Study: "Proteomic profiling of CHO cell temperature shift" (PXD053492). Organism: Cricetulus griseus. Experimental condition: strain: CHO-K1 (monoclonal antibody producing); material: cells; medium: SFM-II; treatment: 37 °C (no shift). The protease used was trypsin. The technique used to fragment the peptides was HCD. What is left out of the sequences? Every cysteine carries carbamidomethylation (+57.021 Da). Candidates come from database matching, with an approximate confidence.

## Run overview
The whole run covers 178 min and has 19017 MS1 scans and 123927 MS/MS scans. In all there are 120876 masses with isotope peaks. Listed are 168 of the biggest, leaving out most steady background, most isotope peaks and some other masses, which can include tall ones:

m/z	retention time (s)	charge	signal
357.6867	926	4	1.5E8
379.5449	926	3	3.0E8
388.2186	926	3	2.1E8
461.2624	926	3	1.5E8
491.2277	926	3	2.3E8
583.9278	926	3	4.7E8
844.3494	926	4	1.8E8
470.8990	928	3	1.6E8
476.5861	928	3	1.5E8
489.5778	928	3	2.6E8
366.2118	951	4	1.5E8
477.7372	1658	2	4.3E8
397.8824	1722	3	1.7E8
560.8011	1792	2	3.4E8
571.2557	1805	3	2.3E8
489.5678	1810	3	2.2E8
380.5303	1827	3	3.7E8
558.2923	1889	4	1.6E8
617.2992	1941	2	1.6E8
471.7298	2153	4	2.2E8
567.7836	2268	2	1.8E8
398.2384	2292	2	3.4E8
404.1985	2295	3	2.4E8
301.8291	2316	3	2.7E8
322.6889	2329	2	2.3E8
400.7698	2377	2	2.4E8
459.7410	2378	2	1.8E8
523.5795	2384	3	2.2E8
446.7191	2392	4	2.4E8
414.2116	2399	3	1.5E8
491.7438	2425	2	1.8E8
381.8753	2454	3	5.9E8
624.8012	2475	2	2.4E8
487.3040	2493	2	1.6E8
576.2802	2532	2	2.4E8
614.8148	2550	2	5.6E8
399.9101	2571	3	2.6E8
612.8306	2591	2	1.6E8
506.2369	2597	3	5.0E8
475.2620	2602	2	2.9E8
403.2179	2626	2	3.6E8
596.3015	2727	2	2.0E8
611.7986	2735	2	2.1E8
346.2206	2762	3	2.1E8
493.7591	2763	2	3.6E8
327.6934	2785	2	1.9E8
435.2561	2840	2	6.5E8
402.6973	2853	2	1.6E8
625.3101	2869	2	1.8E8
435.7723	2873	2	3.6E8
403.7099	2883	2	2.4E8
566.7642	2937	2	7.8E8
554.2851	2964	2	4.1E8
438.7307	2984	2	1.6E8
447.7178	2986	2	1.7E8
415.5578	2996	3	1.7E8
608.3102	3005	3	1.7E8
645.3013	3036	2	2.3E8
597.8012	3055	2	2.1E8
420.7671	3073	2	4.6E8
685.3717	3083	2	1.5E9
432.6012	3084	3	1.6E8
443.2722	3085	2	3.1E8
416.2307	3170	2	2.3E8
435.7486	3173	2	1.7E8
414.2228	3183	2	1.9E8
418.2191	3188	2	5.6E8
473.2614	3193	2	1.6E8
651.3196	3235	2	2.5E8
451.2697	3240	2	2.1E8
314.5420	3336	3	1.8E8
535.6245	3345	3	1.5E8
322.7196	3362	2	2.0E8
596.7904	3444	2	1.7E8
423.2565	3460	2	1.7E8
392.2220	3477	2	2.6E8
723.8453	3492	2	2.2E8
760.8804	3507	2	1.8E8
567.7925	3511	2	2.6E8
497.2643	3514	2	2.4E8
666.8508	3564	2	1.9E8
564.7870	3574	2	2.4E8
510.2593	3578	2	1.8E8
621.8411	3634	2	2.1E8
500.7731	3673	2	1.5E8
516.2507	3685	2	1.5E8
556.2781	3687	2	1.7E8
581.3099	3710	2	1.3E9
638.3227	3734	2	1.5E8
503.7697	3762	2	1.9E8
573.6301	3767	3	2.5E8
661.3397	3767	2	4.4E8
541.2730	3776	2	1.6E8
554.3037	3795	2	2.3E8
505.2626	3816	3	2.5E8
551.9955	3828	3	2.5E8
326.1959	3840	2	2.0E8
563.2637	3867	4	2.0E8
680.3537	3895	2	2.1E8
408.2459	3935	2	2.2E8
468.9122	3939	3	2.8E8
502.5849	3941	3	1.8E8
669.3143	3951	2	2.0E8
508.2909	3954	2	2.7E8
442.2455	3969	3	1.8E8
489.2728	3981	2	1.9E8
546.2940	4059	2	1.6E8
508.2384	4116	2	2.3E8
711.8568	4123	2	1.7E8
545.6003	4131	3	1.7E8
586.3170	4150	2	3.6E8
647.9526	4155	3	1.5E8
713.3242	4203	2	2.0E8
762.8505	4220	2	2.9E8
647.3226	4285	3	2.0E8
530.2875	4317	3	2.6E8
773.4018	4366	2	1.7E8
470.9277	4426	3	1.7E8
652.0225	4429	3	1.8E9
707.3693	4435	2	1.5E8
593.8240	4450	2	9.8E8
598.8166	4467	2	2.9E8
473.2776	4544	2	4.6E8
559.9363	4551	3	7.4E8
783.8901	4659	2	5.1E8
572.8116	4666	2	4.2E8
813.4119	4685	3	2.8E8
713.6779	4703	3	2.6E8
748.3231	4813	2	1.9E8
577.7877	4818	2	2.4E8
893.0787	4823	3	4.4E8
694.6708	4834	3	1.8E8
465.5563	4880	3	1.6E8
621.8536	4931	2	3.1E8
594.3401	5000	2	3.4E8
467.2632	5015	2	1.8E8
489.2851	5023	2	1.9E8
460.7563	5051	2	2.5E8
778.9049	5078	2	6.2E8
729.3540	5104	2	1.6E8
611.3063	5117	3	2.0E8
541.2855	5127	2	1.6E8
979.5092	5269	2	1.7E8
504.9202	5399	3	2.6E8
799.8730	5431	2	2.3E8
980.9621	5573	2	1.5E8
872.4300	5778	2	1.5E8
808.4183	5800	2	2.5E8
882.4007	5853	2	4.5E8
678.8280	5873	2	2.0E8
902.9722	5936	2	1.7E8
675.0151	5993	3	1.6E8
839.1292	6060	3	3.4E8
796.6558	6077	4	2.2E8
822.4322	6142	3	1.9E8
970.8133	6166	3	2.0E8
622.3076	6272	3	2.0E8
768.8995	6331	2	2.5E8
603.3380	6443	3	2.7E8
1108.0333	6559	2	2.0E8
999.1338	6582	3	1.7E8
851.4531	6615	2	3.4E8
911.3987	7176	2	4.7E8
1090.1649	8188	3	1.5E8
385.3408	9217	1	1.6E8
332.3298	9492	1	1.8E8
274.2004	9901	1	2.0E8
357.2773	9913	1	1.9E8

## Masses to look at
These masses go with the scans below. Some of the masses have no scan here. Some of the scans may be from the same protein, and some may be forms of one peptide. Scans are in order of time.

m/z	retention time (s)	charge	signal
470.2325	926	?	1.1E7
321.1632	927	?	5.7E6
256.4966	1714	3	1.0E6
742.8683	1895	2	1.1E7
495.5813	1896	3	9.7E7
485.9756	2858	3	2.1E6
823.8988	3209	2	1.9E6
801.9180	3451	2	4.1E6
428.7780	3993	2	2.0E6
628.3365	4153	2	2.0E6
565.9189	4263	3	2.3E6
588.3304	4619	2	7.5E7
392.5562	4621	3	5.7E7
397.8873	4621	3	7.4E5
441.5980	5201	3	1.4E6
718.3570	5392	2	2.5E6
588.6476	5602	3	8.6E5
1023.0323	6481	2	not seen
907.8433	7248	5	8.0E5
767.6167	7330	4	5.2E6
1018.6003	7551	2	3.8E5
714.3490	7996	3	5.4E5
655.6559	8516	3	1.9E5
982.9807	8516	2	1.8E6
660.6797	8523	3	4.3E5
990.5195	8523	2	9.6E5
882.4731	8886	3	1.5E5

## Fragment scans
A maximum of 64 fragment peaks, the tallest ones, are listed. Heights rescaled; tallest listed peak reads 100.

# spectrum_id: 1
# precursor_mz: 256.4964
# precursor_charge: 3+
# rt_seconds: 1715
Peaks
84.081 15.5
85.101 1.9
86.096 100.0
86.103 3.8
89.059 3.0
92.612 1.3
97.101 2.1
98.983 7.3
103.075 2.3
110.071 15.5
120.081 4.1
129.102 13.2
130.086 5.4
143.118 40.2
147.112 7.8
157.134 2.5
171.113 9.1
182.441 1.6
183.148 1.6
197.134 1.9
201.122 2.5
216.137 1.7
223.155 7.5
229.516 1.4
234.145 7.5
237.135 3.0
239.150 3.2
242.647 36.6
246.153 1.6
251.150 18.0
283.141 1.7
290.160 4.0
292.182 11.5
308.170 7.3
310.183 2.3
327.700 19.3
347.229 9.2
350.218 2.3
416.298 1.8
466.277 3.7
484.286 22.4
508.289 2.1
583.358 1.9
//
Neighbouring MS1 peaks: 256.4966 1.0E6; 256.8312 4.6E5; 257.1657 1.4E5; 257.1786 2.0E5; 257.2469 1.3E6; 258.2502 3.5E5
Peak assignments: y1 147.112, y2 234.145, y3 347.229, y4 484.286, y4++ 242.647, y5 583.358, y5++ 292.182, y6++ 327.700, y1-H2O 129.102, y1-NH3 130.086, y2-H2O 216.137, y4-H2O 466.277, a2 157.134, internal AV-CO 143.118, internal AV 171.113, internal LS 201.122, internal HL-CO 223.155, internal VH 237.135, internal HL 251.150, internal AVH 308.170, internal VHL 350.218, immonium K-NH3 84.081, immonium L/I 86.096, immonium H 110.071
Candidate: IAVHLSK
Confidence: 0.99
Alternatives: nothing close
Source protein: HEAT repeat-containing protein 1 (Heatr1, A0A8C2MP98)

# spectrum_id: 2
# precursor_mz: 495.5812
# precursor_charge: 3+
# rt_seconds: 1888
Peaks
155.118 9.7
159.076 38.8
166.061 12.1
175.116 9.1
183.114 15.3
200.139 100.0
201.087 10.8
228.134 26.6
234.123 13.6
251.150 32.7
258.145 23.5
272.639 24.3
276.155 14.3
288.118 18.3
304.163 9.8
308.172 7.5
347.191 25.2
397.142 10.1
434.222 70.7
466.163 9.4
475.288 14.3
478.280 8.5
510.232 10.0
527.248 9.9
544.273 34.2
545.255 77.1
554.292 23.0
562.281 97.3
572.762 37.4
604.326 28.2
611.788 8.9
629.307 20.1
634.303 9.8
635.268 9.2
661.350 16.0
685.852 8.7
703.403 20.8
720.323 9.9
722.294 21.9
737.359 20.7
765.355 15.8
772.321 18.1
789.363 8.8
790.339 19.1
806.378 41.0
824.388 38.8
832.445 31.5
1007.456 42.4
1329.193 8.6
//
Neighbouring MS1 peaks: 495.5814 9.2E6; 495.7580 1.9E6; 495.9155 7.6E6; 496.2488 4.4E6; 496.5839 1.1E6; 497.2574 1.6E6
Peak assignments: y2 276.155, y3 347.191, y4 434.222, y5 562.281, y6 661.350, y10 1007.456, y11++ 572.762, y12++ 629.307, y13++ 685.852, b2 228.134, b4 478.280, b7 737.359, b8 824.388, y2-H2O 258.145, y5-H2O 544.273, y5-NH3 545.255, y5-H2O++ 272.639, b6-H2O 604.326, b7-NH3 720.323, b8-H2O 806.378, a2 200.139, internal SA 159.076, internal AE 201.087, internal IH 251.150, internal SAE 288.118, internal IHG 308.172
Candidate: NIIHGSDSVQSAEK
Confidence: 0.99
Alternatives: nothing close
Source protein: Nucleoside diphosphate kinase (LOC100765627, G3HBD3)

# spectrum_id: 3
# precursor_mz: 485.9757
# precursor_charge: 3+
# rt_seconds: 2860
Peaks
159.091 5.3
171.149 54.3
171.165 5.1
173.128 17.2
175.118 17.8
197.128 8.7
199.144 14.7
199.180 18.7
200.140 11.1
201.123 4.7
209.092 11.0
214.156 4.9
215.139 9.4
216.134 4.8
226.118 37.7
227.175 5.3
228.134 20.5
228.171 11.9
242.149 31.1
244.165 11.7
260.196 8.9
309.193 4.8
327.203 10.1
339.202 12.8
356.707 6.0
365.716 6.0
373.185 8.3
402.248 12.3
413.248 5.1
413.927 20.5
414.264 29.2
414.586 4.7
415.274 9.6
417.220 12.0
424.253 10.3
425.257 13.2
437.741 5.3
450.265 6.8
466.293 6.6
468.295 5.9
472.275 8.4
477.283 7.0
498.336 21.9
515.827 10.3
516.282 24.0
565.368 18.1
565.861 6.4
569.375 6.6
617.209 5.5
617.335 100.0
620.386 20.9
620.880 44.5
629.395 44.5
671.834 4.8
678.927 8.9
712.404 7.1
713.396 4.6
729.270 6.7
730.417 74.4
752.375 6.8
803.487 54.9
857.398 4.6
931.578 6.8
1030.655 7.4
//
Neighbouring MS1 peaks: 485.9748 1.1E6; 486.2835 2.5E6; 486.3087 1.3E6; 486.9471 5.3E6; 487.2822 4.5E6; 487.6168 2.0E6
Peak assignments: y1 175.118, y4 498.336, y5 569.375, y7 803.487, y7++ 402.248, y8 931.578, y8++ 466.293, y9 1030.655, y9++ 515.827, y10++ 565.368, y11++ 629.395, y12++ 678.927, b2 199.144, b3 327.203, y11-NH3++ 620.880, b3-H2O 309.193, a2 171.149
Candidate: VVQVVKPHAPLIR
Confidence: 0.99
Alternatives: nothing close
Source protein: 28S ribosomal protein S36, mitochondrial (Kgd4, A0A8C2MFV4)

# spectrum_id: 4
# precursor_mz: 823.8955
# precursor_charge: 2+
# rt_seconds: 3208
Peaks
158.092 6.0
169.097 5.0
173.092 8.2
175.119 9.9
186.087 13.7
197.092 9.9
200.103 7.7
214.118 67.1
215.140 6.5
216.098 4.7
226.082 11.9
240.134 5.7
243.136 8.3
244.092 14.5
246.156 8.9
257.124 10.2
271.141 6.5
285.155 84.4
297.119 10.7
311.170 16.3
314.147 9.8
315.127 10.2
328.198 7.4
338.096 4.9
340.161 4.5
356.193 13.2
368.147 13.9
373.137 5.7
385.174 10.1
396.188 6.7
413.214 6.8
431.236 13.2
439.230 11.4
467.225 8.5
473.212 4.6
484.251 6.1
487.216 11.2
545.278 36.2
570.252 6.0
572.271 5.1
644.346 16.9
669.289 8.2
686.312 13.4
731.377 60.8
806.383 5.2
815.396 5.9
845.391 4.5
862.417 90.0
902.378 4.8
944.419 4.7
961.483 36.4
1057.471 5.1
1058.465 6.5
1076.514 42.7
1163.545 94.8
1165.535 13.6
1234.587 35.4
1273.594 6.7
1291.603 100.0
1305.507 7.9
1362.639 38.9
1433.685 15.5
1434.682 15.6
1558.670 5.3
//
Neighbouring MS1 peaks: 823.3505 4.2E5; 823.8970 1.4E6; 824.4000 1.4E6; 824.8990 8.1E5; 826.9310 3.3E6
Peak assignments: y1 175.119, y2 246.156, y4 431.236, y5 545.278, y6 644.346, y7 731.377, y8 862.417, y9 961.483, y10 1076.514, y11 1163.545, y12 1234.587, y13 1291.603, y14 1362.639, y15 1433.685, b2 214.118, b3 285.155, b4 356.193, b5 413.214, b6 484.251, b8 686.312, y1-NH3 158.092, y8-NH3 845.391, b2-NH3 197.092, b5-NH3 396.188, b6-NH3 467.225, b8-NH3 669.289, a4 328.198, internal NA 186.087, internal QA 200.103, internal GAS 216.098, internal NAA 257.124, internal VNG 271.141, internal NAAG 314.147, y15 M+1 1434.682
Candidate: VNAAGASDVMSVNGQAR
Confidence: 0.99
Alternatives: nothing close
Source protein: Golgi resident protein GCP60 (A0A8C2LIF3)

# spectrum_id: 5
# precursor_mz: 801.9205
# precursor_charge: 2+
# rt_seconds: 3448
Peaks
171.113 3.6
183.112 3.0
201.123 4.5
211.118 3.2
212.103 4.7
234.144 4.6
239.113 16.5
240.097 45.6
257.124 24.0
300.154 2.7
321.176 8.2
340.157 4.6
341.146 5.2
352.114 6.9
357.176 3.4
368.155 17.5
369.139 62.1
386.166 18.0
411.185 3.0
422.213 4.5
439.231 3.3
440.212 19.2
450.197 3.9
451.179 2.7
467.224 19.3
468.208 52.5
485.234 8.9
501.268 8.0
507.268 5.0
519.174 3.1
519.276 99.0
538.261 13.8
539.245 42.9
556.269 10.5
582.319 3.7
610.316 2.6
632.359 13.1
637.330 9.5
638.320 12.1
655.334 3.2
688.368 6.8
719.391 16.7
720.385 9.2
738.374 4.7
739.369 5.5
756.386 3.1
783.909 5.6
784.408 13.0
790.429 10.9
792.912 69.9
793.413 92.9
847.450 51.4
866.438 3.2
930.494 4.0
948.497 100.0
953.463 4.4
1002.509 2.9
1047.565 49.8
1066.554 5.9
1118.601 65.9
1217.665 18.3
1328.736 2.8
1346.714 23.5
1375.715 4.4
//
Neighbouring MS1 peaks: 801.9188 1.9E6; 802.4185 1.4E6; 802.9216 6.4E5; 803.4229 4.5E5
Peak assignments: y2 234.144, y3 321.176, y5 519.276, y6 632.359, y7 719.391, y8 790.429, y9 847.450, y10 948.497, y11 1047.565, y12 1118.601, y13 1217.665, y14 1346.714, b2 257.124, b3 386.166, b4 485.234, b5 556.269, b6 655.334, b7 756.386, y5-H2O 501.268, y10-H2O 930.494, b2-H2O 239.113, b2-NH3 240.097, b3-H2O 368.155, b3-NH3 369.139, b4-H2O 467.224, b4-NH3 468.208, b5-H2O 538.261, b5-NH3 539.245, b6-H2O 637.330, b7-H2O 738.374, b9-H2O 866.438, b10-H2O 953.463, b11-H2O 1066.554, precursor-H2O++ 792.912, internal VA 171.113, internal VT-H2O 183.112, internal VT 201.123, internal EVA 300.154, internal QEV 357.176, precursor-H2O++ M+1 793.413
Candidate: QQEVAVTGASLPTSSK
Confidence: 0.99
Alternatives: nothing close
Source protein: Golgi resident protein GCP60 (A0A8C2LIF3)

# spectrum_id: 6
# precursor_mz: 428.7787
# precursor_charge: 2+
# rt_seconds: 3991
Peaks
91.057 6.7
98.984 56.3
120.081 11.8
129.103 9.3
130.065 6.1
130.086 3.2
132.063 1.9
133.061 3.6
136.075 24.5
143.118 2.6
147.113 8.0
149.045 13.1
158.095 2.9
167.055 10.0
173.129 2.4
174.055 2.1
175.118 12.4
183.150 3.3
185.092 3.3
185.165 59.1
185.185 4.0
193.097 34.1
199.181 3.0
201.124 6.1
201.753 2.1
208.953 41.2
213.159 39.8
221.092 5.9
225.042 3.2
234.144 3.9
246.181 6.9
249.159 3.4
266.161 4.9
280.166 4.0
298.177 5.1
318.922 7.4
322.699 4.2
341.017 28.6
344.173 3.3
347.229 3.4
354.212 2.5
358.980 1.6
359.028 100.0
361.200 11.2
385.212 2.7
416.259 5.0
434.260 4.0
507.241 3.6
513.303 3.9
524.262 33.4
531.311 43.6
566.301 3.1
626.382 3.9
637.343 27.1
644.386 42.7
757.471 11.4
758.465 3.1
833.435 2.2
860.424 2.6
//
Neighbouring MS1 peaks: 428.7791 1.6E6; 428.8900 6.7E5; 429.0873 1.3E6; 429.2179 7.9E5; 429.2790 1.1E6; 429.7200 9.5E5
Peak assignments: y1 147.113, y2 234.144, y3 347.229, y4 434.260, y5 531.311, y5++ 266.161, y6 644.386, y6++ 322.699, y7 757.471, b2 213.159, y1-H2O 129.103, y1-NH3 130.086, y5-H2O 513.303, y6-H2O 626.382, a2 185.165, internal LPS-H2O 280.166, internal LPS 298.177
Candidate: VLLPSISK
Confidence: 0.99
Alternatives: nothing close
Source protein: HEAT repeat-containing protein 1 (Heatr1, A0A8C2MP98)

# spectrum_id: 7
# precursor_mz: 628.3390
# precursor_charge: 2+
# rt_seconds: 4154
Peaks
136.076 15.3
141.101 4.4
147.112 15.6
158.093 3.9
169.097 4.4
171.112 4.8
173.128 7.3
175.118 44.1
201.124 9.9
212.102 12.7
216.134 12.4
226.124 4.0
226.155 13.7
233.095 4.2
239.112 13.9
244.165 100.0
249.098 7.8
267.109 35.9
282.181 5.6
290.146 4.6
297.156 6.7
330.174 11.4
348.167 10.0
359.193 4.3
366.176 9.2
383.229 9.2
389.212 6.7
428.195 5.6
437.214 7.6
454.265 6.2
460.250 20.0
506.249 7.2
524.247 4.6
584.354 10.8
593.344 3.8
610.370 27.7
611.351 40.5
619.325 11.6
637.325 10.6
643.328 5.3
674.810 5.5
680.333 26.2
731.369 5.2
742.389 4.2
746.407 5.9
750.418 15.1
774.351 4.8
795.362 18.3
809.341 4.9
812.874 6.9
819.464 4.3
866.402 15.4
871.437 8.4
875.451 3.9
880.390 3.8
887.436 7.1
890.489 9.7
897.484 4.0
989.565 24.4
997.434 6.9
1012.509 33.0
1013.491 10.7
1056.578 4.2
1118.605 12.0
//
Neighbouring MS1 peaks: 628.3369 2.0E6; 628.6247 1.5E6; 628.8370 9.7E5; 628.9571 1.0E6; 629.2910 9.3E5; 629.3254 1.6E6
Peak assignments: y1 147.112, y2 244.165, y3 359.193, y7 819.464, y8 890.489, y9 989.565, y10 1118.605, b2 267.109, b3 366.176, b4 437.214, b5 524.247, b6 637.325, b7 750.418, b8 897.484, b9 1012.509, y2-H2O 226.155, b2-H2O 249.098, b3-H2O 348.167, a2 239.112, precursor-H2O++ 619.325, internal VA 171.112, internal SL-CO 173.128, internal SL 201.124
Candidate: HEVASLLFDPK
Confidence: 0.99
Alternatives: nothing close
Source protein: HEAT repeat-containing protein 1 (Heatr1, A0A8C2MP98)
Likely interfering peptide: SKPGAAM[+15.9949]VEMADGYAVDR, charge 3, m/z 628.62; its peaks: y1 175.118, b2 216.134, y2 290.146, y3 389.212, y4 460.250, y6 680.333, y7 795.362, y8 866.402, y9 997.434

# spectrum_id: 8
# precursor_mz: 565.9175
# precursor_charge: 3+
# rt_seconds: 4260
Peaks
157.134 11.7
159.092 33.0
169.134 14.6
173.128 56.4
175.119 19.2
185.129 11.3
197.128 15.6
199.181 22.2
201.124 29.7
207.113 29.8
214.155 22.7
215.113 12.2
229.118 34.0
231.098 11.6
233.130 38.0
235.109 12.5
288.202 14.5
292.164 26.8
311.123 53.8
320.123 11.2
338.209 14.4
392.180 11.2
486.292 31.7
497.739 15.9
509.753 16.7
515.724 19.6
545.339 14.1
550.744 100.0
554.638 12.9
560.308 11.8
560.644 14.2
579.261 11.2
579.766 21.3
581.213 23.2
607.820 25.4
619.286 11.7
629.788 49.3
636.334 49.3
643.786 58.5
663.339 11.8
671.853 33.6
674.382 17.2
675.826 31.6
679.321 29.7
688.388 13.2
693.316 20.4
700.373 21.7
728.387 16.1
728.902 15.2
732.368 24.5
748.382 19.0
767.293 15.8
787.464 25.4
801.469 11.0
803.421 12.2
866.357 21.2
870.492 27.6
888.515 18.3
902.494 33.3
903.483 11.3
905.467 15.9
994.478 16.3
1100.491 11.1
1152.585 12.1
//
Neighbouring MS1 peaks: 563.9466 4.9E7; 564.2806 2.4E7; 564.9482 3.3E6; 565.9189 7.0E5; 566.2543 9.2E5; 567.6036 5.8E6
Peak assignments: y2 311.123, b2 229.118, b3 392.180, b9 1100.491, b9++ 550.744, b10++ 643.786, b11++ 693.316, a2 201.124, internal PCAHD 581.213, internal PCAHDW 767.293, immonium W 159.092
Candidate: IDYKPCAHDWVYE
Confidence: 0.55
Alternatives: another sequence or form, probability 0.45
Source protein: Nucleoside diphosphate kinase (LOC100765627, G3HBD3), if the peptide is right

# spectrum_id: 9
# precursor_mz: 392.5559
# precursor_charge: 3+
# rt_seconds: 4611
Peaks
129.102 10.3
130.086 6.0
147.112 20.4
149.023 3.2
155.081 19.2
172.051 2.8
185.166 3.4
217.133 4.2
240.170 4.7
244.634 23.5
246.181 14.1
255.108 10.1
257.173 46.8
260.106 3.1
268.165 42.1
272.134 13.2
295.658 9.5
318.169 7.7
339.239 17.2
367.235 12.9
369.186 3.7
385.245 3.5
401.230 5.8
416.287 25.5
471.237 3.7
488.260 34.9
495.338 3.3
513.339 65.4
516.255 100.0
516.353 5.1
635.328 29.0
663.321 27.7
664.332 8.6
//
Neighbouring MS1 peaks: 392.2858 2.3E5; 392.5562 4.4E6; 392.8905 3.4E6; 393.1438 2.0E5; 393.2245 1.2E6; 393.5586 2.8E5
Peak assignments: y1 147.112, y2 246.181, y4 416.287, y5 513.339, y5++ 257.173, b2 272.134, b3 369.186, b4 516.255, b5 663.321, y1-H2O 129.102, y1-NH3 130.086, b2-NH3 255.108, a4 488.260, a5 635.328, internal PG 155.081, internal PGL 268.165, internal PGLV 367.235, internal RPF 401.230
Candidate: DRPFFPGLVK
Confidence: 0.99
Alternatives: nothing close
Source protein: Nucleoside diphosphate kinase (LOC100765627, G3HBD3)

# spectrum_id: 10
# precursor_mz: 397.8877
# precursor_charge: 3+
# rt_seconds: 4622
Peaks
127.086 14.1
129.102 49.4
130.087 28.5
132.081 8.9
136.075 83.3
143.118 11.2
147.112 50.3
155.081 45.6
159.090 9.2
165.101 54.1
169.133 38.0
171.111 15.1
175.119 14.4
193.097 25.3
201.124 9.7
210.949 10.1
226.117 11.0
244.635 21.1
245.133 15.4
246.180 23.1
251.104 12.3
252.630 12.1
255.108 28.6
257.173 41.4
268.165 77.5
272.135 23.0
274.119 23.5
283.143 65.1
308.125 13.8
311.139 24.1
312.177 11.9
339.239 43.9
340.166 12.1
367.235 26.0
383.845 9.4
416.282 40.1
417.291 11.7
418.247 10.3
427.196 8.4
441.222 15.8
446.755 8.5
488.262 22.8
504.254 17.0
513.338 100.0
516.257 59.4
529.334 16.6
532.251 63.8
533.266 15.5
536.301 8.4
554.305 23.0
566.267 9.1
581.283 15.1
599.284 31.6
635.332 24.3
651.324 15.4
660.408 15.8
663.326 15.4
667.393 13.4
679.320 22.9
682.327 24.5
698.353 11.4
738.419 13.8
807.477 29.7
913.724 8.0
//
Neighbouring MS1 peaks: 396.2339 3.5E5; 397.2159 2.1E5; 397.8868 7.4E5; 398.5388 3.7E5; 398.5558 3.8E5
Compared with scan 9, this peptide measures about 16.00 Da heavier. The peaks in common include scan 9's b2, y1, y2, y4, y5 and y5++. Shifted by that mass: scan 9's b4 to 532.251, b5 to 679.320.
Peak assignments: y1 147.112, y2 246.180, y4 416.282, y5 513.338, y5++ 257.173, y6 660.408, y7 807.477, b2 272.135, b3++ 193.097, b4 532.251, b5 679.320, b5++ 340.166, y1-H2O 129.102, y1-NH3 130.087, b2-NH3 255.108, a4 504.254, a5 651.324, internal PGL 268.165, internal PGLV 367.235
Candidate: DRP[+15.9949]FFPGLVK
Confidence: 0.90
Alternatives: nothing close
Source protein: Nucleoside diphosphate kinase (LOC100765627, G3HBD3)

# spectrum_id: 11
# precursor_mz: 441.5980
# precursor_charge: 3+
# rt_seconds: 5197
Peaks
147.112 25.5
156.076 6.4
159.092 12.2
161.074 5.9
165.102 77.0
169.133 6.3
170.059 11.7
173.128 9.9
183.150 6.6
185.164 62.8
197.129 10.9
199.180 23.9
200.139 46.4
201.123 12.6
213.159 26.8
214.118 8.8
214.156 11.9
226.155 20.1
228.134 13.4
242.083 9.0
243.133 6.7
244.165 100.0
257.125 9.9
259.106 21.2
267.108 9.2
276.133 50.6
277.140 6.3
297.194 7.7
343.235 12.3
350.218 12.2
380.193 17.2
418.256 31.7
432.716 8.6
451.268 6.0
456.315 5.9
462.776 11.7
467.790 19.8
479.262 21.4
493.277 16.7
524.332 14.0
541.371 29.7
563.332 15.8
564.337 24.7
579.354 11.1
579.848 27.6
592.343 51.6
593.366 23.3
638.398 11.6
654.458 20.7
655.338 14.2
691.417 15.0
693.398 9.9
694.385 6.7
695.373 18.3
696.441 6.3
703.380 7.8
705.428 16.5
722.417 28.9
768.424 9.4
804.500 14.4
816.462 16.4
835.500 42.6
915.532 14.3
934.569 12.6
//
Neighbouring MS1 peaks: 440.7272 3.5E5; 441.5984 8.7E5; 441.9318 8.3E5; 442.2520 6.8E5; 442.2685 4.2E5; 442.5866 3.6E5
Peak assignments: y1 147.112, y2 244.165, y3 343.235, y4 456.315, y5 593.366, y5++ 297.194, y6 722.417, y7 835.500, y7++ 418.256, y8 934.569, y8++ 467.790, y9++ 524.332, b2 276.133, y2-H2O 226.155, y10-H2O++ 579.354, b2-NH3 259.106, b10-H2O++ 579.848, internal HLV 350.218, internal IEH 380.193, internal VIEH 479.262, internal IEHL 493.277
Candidate: FQLVIEHLVPK
Confidence: 0.99
Alternatives: nothing close
Source protein: HEAT repeat-containing protein 1 (Heatr1, A0A8C2MP98)

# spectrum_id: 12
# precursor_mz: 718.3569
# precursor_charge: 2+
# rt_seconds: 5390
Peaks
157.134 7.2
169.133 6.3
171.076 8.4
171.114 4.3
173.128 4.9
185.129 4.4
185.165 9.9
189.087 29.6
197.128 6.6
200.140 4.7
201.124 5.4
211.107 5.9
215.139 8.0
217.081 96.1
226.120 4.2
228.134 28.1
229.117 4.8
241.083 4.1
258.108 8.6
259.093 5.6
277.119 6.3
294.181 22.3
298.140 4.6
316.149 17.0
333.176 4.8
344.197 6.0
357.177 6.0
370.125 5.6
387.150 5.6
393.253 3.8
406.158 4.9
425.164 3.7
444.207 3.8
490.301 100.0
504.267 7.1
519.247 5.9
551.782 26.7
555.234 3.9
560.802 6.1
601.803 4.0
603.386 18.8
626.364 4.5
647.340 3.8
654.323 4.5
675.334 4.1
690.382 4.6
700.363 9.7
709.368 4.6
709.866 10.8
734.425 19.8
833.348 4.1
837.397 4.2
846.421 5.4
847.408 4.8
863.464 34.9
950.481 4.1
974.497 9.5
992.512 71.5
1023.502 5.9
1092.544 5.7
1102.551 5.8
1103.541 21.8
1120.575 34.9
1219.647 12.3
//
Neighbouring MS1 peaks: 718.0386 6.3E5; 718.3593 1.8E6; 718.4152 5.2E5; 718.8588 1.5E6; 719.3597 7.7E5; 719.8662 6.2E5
Peak assignments: y2 294.181, y3 393.253, y4 490.301, y5 603.386, y6 734.425, y7 863.464, y8 992.512, y9 1120.575, y10 1219.647, b2 217.081, b3 316.149, b4 444.207, y8-H2O 974.497, y9-H2O 1102.551, y9-NH3 1103.541, y9-H2O++ 551.782, y10-NH3++ 601.803, b3-H2O 298.140, b5-H2O 555.234, a2 189.087, internal PV-CO 169.133, internal PV 197.128, internal VQ-CO 200.140, internal EV-CO 201.124, internal EV-H2O 211.107, internal VQ 228.134, internal EV 229.117, internal EE-H2O 241.083, internal QE 258.108, internal EE 259.093, internal PVF 344.197, internal EVQ 357.177, internal QEE 387.150
Candidate: SEVQEEMLPVFK
Confidence: 0.99
Alternatives: nothing close
Source protein: HEAT repeat-containing protein 1 (Heatr1, A0A8C2MP98)

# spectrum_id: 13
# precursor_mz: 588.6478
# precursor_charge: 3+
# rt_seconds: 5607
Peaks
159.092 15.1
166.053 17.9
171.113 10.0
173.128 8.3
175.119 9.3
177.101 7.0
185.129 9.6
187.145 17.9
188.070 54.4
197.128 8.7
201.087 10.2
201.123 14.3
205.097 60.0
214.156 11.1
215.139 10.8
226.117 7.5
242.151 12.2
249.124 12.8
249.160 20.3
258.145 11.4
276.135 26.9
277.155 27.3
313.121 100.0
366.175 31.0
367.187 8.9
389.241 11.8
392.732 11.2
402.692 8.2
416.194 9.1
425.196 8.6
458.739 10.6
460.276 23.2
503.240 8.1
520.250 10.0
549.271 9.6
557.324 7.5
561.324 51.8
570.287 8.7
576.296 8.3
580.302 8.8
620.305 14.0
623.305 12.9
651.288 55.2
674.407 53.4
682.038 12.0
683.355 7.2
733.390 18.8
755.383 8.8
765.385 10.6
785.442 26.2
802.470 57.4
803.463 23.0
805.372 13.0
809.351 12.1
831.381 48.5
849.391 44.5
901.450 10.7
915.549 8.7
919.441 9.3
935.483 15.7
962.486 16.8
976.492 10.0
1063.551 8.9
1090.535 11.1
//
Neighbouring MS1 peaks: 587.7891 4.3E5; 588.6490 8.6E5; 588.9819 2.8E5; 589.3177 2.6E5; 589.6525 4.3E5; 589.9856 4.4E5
Peak assignments: y3 389.241, y4 460.276, y5 561.324, y6 674.407, y7 802.470, y8 915.549, y10++ 557.324, b3 366.175, b5 520.250, b6 651.288, b8 849.391, b8++ 425.196, b9 962.486, b10 1090.535, y2-H2O 258.145, y7-NH3 785.442, y7-H2O++ 392.732, b8-H2O 831.381, b8-H2O++ 416.194, a2 201.123, internal AL 185.129, internal TI-CO 187.145, internal TI-H2O 197.128, internal IQ-CO 214.156, internal TI 215.139, internal IQ 242.151
Candidate: DLHPGMPTIQITALEK
Confidence: 0.99
Alternatives: nothing close
Source protein: HEAT repeat-containing protein 1 (Heatr1, A0A8C2MP98)

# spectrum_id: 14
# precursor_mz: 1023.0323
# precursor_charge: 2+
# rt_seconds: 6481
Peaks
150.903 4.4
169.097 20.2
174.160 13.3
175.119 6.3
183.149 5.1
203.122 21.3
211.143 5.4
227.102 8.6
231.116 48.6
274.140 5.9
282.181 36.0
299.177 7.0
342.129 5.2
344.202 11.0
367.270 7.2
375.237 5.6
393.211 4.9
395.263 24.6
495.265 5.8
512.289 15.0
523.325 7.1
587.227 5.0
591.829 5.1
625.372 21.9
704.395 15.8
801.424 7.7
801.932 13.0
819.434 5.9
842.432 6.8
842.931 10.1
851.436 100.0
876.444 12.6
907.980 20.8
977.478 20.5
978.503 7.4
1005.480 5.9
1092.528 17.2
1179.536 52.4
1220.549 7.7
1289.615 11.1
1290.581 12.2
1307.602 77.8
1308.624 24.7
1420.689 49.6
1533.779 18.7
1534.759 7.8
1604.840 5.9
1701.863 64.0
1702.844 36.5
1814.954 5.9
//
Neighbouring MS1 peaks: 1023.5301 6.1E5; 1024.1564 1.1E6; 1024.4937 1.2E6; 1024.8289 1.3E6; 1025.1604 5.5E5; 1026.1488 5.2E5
Peak assignments: y1 175.119, y3 375.237, y6 704.395, y7 819.434, y8 876.444, y9 977.478, y10 1092.528, y11 1179.536, y12 1307.602, y13 1420.689, y14 1533.779, y15 1604.840, y16 1701.863, y16++ 851.436, y17 1814.954, y17++ 907.980, b2 231.116, b3 344.202, b5 512.289, b6 625.372, y7-H2O 801.424, y12-H2O 1289.615, y12-NH3 1290.581, y16-H2O++ 842.432, y16-NH3++ 842.931, a2 203.122, internal PA 169.097, internal IP-CO 183.149, internal IP 211.143, internal IPA 282.181, internal IPAL 395.263, internal PALIQ 523.325
Candidate: MVIPALIQSDTGDSLEVTR
Confidence: 0.99
Alternatives: nothing close
Source protein: HEAT repeat-containing protein 1 (Heatr1, A0A8C2MP98)

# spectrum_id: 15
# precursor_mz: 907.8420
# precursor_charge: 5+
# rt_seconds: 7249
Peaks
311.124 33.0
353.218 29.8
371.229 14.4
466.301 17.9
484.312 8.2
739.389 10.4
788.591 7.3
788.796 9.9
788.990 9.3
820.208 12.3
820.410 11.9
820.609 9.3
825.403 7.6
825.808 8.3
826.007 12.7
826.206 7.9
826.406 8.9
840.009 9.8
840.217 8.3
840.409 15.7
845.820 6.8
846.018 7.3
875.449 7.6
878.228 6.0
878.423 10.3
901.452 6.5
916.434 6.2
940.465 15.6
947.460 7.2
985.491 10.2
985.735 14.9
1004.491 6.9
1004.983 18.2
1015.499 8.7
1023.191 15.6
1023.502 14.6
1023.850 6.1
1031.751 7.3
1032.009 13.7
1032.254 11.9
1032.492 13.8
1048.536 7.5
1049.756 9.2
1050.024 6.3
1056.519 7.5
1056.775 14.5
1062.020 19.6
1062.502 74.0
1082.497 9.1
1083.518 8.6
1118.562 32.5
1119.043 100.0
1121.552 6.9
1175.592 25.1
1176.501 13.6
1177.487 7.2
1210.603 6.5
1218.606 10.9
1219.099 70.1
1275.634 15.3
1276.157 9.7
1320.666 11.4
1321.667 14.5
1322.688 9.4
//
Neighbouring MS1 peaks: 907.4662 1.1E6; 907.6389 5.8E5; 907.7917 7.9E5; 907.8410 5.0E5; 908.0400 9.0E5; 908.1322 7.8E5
Peak assignments: y2 311.124, y9 1176.501, y17++ 1082.497, b20++ 1121.552
Candidate: NIIHGSDSVQSAEKEISLWFKPEELIDYKPCAHDWVYE with an M+2 precursor
Confidence: 0.25
Alternatives: another sequence or form, probability 0.75
Source protein: Nucleoside diphosphate kinase (LOC100765627, G3HBD3), if the peptide is right

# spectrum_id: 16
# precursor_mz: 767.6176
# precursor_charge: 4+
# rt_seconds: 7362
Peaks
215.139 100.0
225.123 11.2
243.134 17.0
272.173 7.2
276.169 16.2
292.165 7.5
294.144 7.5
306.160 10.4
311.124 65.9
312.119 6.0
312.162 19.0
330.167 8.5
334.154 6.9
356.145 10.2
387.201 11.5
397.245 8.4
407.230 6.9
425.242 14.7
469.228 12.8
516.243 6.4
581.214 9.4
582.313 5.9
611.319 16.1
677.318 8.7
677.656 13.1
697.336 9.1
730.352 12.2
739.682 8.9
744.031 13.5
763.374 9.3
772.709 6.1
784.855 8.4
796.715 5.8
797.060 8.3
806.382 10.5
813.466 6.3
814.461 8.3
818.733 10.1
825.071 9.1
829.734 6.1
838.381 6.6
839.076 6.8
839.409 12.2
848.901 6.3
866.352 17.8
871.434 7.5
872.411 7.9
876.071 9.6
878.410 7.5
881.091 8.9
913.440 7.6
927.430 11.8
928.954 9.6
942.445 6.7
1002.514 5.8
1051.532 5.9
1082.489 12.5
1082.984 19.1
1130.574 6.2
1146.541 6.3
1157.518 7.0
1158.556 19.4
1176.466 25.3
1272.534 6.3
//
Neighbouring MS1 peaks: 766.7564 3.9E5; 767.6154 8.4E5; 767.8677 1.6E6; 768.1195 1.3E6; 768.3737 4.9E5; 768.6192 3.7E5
Peak assignments: y2 311.124, y9 1176.466, y17++ 1082.489, y18++ 1146.541, y21+++ 913.440, y22+++ 942.445, b2 243.134, b3 330.167, b9 1130.574, b2-H2O 225.123, b3-H2O 312.162, b4-H2O 425.242, b5-H2O 611.319, a2 215.139, precursor-NH3++++ 763.374, internal FK 276.169, internal YK 292.165, internal WF-CO 306.160, internal WF 334.154, internal PEE 356.145, internal SLW 387.201, internal PEEL 469.228, internal PCAHD 581.214, internal PEELI 582.313, internal PEELID 697.336, y17++ M+1 1082.984
Candidate: EISLWFKPEELIDYKPCAHDWVYE
Confidence: 0.90
Alternatives: nothing close
Source protein: Nucleoside diphosphate kinase (LOC100765627, G3HBD3)

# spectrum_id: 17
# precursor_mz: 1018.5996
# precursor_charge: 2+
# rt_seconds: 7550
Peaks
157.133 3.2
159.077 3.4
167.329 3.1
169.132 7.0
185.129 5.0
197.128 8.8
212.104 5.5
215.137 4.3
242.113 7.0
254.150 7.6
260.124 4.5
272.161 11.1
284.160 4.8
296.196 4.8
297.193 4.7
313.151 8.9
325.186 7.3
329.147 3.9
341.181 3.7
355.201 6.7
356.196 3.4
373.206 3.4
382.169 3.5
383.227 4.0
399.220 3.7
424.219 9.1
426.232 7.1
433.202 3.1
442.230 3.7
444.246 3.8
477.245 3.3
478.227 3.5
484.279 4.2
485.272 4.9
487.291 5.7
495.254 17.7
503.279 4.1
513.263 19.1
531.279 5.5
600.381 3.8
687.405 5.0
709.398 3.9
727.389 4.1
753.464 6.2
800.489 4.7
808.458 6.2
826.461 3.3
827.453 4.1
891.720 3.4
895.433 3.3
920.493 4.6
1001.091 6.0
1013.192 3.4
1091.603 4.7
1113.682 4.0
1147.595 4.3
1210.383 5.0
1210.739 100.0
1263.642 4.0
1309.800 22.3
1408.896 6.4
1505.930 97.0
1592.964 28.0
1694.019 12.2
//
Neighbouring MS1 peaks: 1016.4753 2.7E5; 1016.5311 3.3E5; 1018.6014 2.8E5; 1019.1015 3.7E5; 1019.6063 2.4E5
Peak assignments: y5 487.291, y6 600.381, y7 687.405, y8 800.489, y11 1113.682, y12 1210.739, y13 1309.800, y14 1408.896, y15 1505.930, y15++ 753.464, y16 1592.964, y17 1694.019, b2 185.129, b3 272.161, b5 444.246, b6 531.279, b8 727.389, b9 826.461, b3-H2O 254.150, b4-H2O 325.186, b5-H2O 426.232, b6-H2O 513.263, b8-H2O 709.398, b9-H2O 808.458, a2 157.133, internal AS 159.077, internal PV-CO 169.132, internal PV 197.128, internal GSP 242.113, internal SAT 260.124, internal SPV 284.160, internal PVV 296.196, internal GSPV 341.181, internal LGSP 355.201, internal SPVV 383.227
Candidate: LASATSPVVPSLLLSLGSPVK
Confidence: 0.99
Alternatives: nothing close
Source protein: HEAT repeat-containing protein 1 (Heatr1, A0A8C2MP98)

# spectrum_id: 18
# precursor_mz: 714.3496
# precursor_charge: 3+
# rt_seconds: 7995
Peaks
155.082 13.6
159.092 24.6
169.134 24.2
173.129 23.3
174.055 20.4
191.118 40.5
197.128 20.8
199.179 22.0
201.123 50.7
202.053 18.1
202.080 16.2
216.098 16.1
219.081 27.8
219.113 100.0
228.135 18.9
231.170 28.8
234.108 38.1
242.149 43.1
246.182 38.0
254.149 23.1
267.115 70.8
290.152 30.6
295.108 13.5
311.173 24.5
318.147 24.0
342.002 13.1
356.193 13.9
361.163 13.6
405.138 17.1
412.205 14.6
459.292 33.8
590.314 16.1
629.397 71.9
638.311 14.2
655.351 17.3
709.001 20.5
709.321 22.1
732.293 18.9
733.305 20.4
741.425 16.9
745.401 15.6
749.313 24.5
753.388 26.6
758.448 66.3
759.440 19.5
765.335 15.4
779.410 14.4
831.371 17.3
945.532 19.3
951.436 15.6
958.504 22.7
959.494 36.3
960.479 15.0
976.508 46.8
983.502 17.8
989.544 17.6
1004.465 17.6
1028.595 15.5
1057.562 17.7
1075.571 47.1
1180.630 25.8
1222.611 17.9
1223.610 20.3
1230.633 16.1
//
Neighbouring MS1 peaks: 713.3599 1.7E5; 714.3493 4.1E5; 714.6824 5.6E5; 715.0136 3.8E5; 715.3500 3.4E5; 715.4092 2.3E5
Peak assignments: y2 246.182, y3++ 173.129, y4 459.292, y6 629.397, y7 758.448, y8 976.508, y9 1075.571, y10 1222.611, b2 295.108, y7-NH3 741.425, y8-H2O 958.504, y8-NH3 959.494, y9-H2O 1057.562, b7-NH3 732.293, b8-NH3 831.371, a2 267.115, internal GPV 254.149, internal VAM[+15.9949] 318.147, internal W[+31.9898]EG 405.138, immonium W 159.092, y10 M+1 1223.610
Candidate: YMNSGPVVAM[+15.9949]VW[+31.9898]EGLNVVK
Confidence: 0.90
Alternatives: nothing close
Source protein: Nucleoside diphosphate kinase (LOC100765627, G3HBD3)

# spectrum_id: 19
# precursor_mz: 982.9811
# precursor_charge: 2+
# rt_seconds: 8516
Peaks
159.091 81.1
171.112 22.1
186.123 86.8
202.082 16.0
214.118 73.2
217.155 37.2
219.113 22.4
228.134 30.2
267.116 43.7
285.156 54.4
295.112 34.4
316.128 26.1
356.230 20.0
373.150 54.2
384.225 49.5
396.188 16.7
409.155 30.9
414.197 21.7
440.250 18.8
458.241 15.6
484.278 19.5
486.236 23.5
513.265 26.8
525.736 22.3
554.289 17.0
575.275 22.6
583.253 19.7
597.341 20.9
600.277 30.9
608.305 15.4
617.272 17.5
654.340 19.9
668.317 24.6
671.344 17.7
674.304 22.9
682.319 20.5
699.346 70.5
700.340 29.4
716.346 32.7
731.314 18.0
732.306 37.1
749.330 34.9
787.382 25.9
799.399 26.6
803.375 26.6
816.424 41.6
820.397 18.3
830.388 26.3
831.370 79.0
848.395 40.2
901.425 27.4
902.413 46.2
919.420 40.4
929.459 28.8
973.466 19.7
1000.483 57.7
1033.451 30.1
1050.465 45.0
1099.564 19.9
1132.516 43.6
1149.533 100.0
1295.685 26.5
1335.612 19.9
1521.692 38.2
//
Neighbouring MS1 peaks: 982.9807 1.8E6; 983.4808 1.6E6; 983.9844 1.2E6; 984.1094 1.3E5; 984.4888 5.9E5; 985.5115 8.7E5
Peak assignments: y2 217.155, y7 816.424, b2 295.112, b3 409.155, b7 749.330, b8 848.395, b9 919.420, b10 1050.465, b11 1149.533, b12 1335.612, b14 1521.692, y5-NH3 484.278, y7-NH3 799.399, y10-H2O 1099.564, b7-H2O 731.314, b7-NH3 732.306, b8-H2O 830.388, b8-NH3 831.370, b9-H2O 901.425, b9-NH3 902.413, b10-NH3 1033.451, b11-NH3 1132.516, a2 267.116, a8 820.397, internal VA 171.112, internal NV-CO 186.123, internal NS 202.082, internal NV 214.118, internal LN 228.134, internal GLN 285.156, internal WE 316.128, internal WEG 373.150, internal GLNV 384.225, internal EGLN 414.197, internal WEGL 486.236, internal PVVAMV 597.341, immonium W 159.091
Candidate: YMNSGPVVAMVWEGLNVV
Confidence: 0.99
Alternatives: nothing close
Source protein: Nucleoside diphosphate kinase (LOC100765627, G3HBD3)

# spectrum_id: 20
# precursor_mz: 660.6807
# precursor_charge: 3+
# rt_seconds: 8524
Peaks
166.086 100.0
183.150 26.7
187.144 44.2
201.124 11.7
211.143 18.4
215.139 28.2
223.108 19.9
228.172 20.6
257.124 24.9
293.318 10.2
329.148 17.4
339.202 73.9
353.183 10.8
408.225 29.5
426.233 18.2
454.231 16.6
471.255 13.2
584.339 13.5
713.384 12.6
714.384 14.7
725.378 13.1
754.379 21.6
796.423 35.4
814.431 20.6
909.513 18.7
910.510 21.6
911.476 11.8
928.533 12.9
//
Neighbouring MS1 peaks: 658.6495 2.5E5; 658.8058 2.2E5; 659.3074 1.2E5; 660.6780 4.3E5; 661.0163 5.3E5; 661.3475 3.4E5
Peak assignments: y1 166.086, y2 329.148, y6 754.379, b2 215.139, b4 471.255, b5 584.339, b6 713.384, b7 814.431, b4-NH3 454.231, b7-H2O 796.423, b8-H2O 909.513, a2 187.144, internal PL-CO 183.150, internal PL 211.143, internal QQ 257.124, internal PLQ 339.202, internal PLQS 426.233, b8-H2O M+1 910.510
Candidate: TIQQLETLLGEPLQSYF
Confidence: 0.99
Alternatives: nothing close
Source protein: HEAT repeat-containing protein 1 (Heatr1, A0A8C2MP98)

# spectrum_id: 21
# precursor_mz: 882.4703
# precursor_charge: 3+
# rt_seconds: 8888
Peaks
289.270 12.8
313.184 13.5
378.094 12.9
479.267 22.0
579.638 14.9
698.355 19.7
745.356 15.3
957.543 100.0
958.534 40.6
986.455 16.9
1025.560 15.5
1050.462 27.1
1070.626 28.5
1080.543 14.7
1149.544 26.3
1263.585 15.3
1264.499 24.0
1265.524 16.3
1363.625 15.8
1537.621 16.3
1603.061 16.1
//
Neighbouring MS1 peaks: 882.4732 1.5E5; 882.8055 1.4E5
Peak assignments: y8 957.543, y8++ 479.267, y9 1070.626, b9 1050.462, b10 1149.544, internal LAQ 313.184, internal PMVEQL 698.355
Candidate: VFQDVNSEMVLAQLLPMVEQLLK with an M+1 precursor
Confidence: 0.50
Alternatives: VFQDVN[+0.9840]SEMVLAQLLPMVEQLLK, probability 0.05; another sequence or form, probability 0.45
Deamidation and a 13C precursor both add about 1 Da.
Source protein: HEAT repeat-containing protein 1 (Heatr1, A0A8C2MP98), if the peptide is right

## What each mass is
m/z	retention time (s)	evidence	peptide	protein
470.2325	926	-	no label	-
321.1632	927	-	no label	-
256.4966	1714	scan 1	IAVHLSK	Heatr1
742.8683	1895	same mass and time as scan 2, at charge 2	NIIHGSDSVQSAEK	Nucleoside diphosphate kinase (G3HBD3)
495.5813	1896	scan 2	NIIHGSDSVQSAEK	Nucleoside diphosphate kinase (G3HBD3)
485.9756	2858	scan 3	VVQVVKPHAPLIR	Kgd4
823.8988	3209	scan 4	VNAAGASDVMSVNGQAR	Golgi resident protein GCP60 (A0A8C2LIF3)
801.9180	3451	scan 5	QQEVAVTGASLPTSSK	Golgi resident protein GCP60 (A0A8C2LIF3)
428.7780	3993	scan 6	VLLPSISK	Heatr1
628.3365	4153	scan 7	HEVASLLFDPK	Heatr1
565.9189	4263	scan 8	IDYKPCAHDWVYE (uncertain)	Nucleoside diphosphate kinase (G3HBD3), if the peptide is right
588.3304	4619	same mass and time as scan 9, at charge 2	DRPFFPGLVK	Nucleoside diphosphate kinase (G3HBD3)
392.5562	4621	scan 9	DRPFFPGLVK	Nucleoside diphosphate kinase (G3HBD3)
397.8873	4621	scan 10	DRP[+15.9949]FFPGLVK	Nucleoside diphosphate kinase (G3HBD3)
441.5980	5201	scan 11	FQLVIEHLVPK	Heatr1
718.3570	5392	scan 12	SEVQEEMLPVFK	Heatr1
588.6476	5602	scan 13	DLHPGMPTIQITALEK	Heatr1
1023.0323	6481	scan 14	MVIPALIQSDTGDSLEVTR	Heatr1
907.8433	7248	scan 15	NIIHGSDSVQSAEKEISLWFKPEELIDYKPCAHDWVYE with an M+2 precursor (only a guess)	Nucleoside diphosphate kinase (G3HBD3), if the peptide is right
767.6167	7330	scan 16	EISLWFKPEELIDYKPCAHDWVYE	Nucleoside diphosphate kinase (G3HBD3)
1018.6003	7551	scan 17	LASATSPVVPSLLLSLGSPVK	Heatr1
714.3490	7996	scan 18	YMNSGPVVAM[+15.9949]VW[+31.9898]EGLNVVK	Nucleoside diphosphate kinase (G3HBD3)
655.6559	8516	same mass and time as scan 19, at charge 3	YMNSGPVVAMVWEGLNVV	Nucleoside diphosphate kinase (G3HBD3)
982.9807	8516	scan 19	YMNSGPVVAMVWEGLNVV	Nucleoside diphosphate kinase (G3HBD3)
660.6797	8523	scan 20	TIQQLETLLGEPLQSYF	Heatr1
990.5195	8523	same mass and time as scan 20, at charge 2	TIQQLETLLGEPLQSYF	Heatr1
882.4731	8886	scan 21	VFQDVNSEMVLAQLLPMVEQLLK with an M+1 precursor (uncertain)	Heatr1, if the peptide is right

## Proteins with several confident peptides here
- Scans 1, 6, 7, 11, 12, 13, 14, 17 and 20: 9 peptides of HEAT repeat-containing protein 1 (Heatr1, A0A8C2MP98). These scans cover residues 24-34, 621-627, 912-932, 952-962, 1094-1109, 1352-1370, 1489-1500, 1820-1827 and 2127-2143 of its 2143 residues. Scan 21 may belong here too.
- Scans 2, 9, 10, 16, 18 and 19: 5 peptides of Nucleoside diphosphate kinase (LOC100765627, G3HBD3). These scans cover residues 57-85 and 115-152 of its 152 residues. Scans 8 and 15 may belong here too.
- Scans 4 and 5: 2 peptides of Golgi resident protein GCP60 (A0A8C2LIF3). These scans cover residues 304-336 of its 525 residues.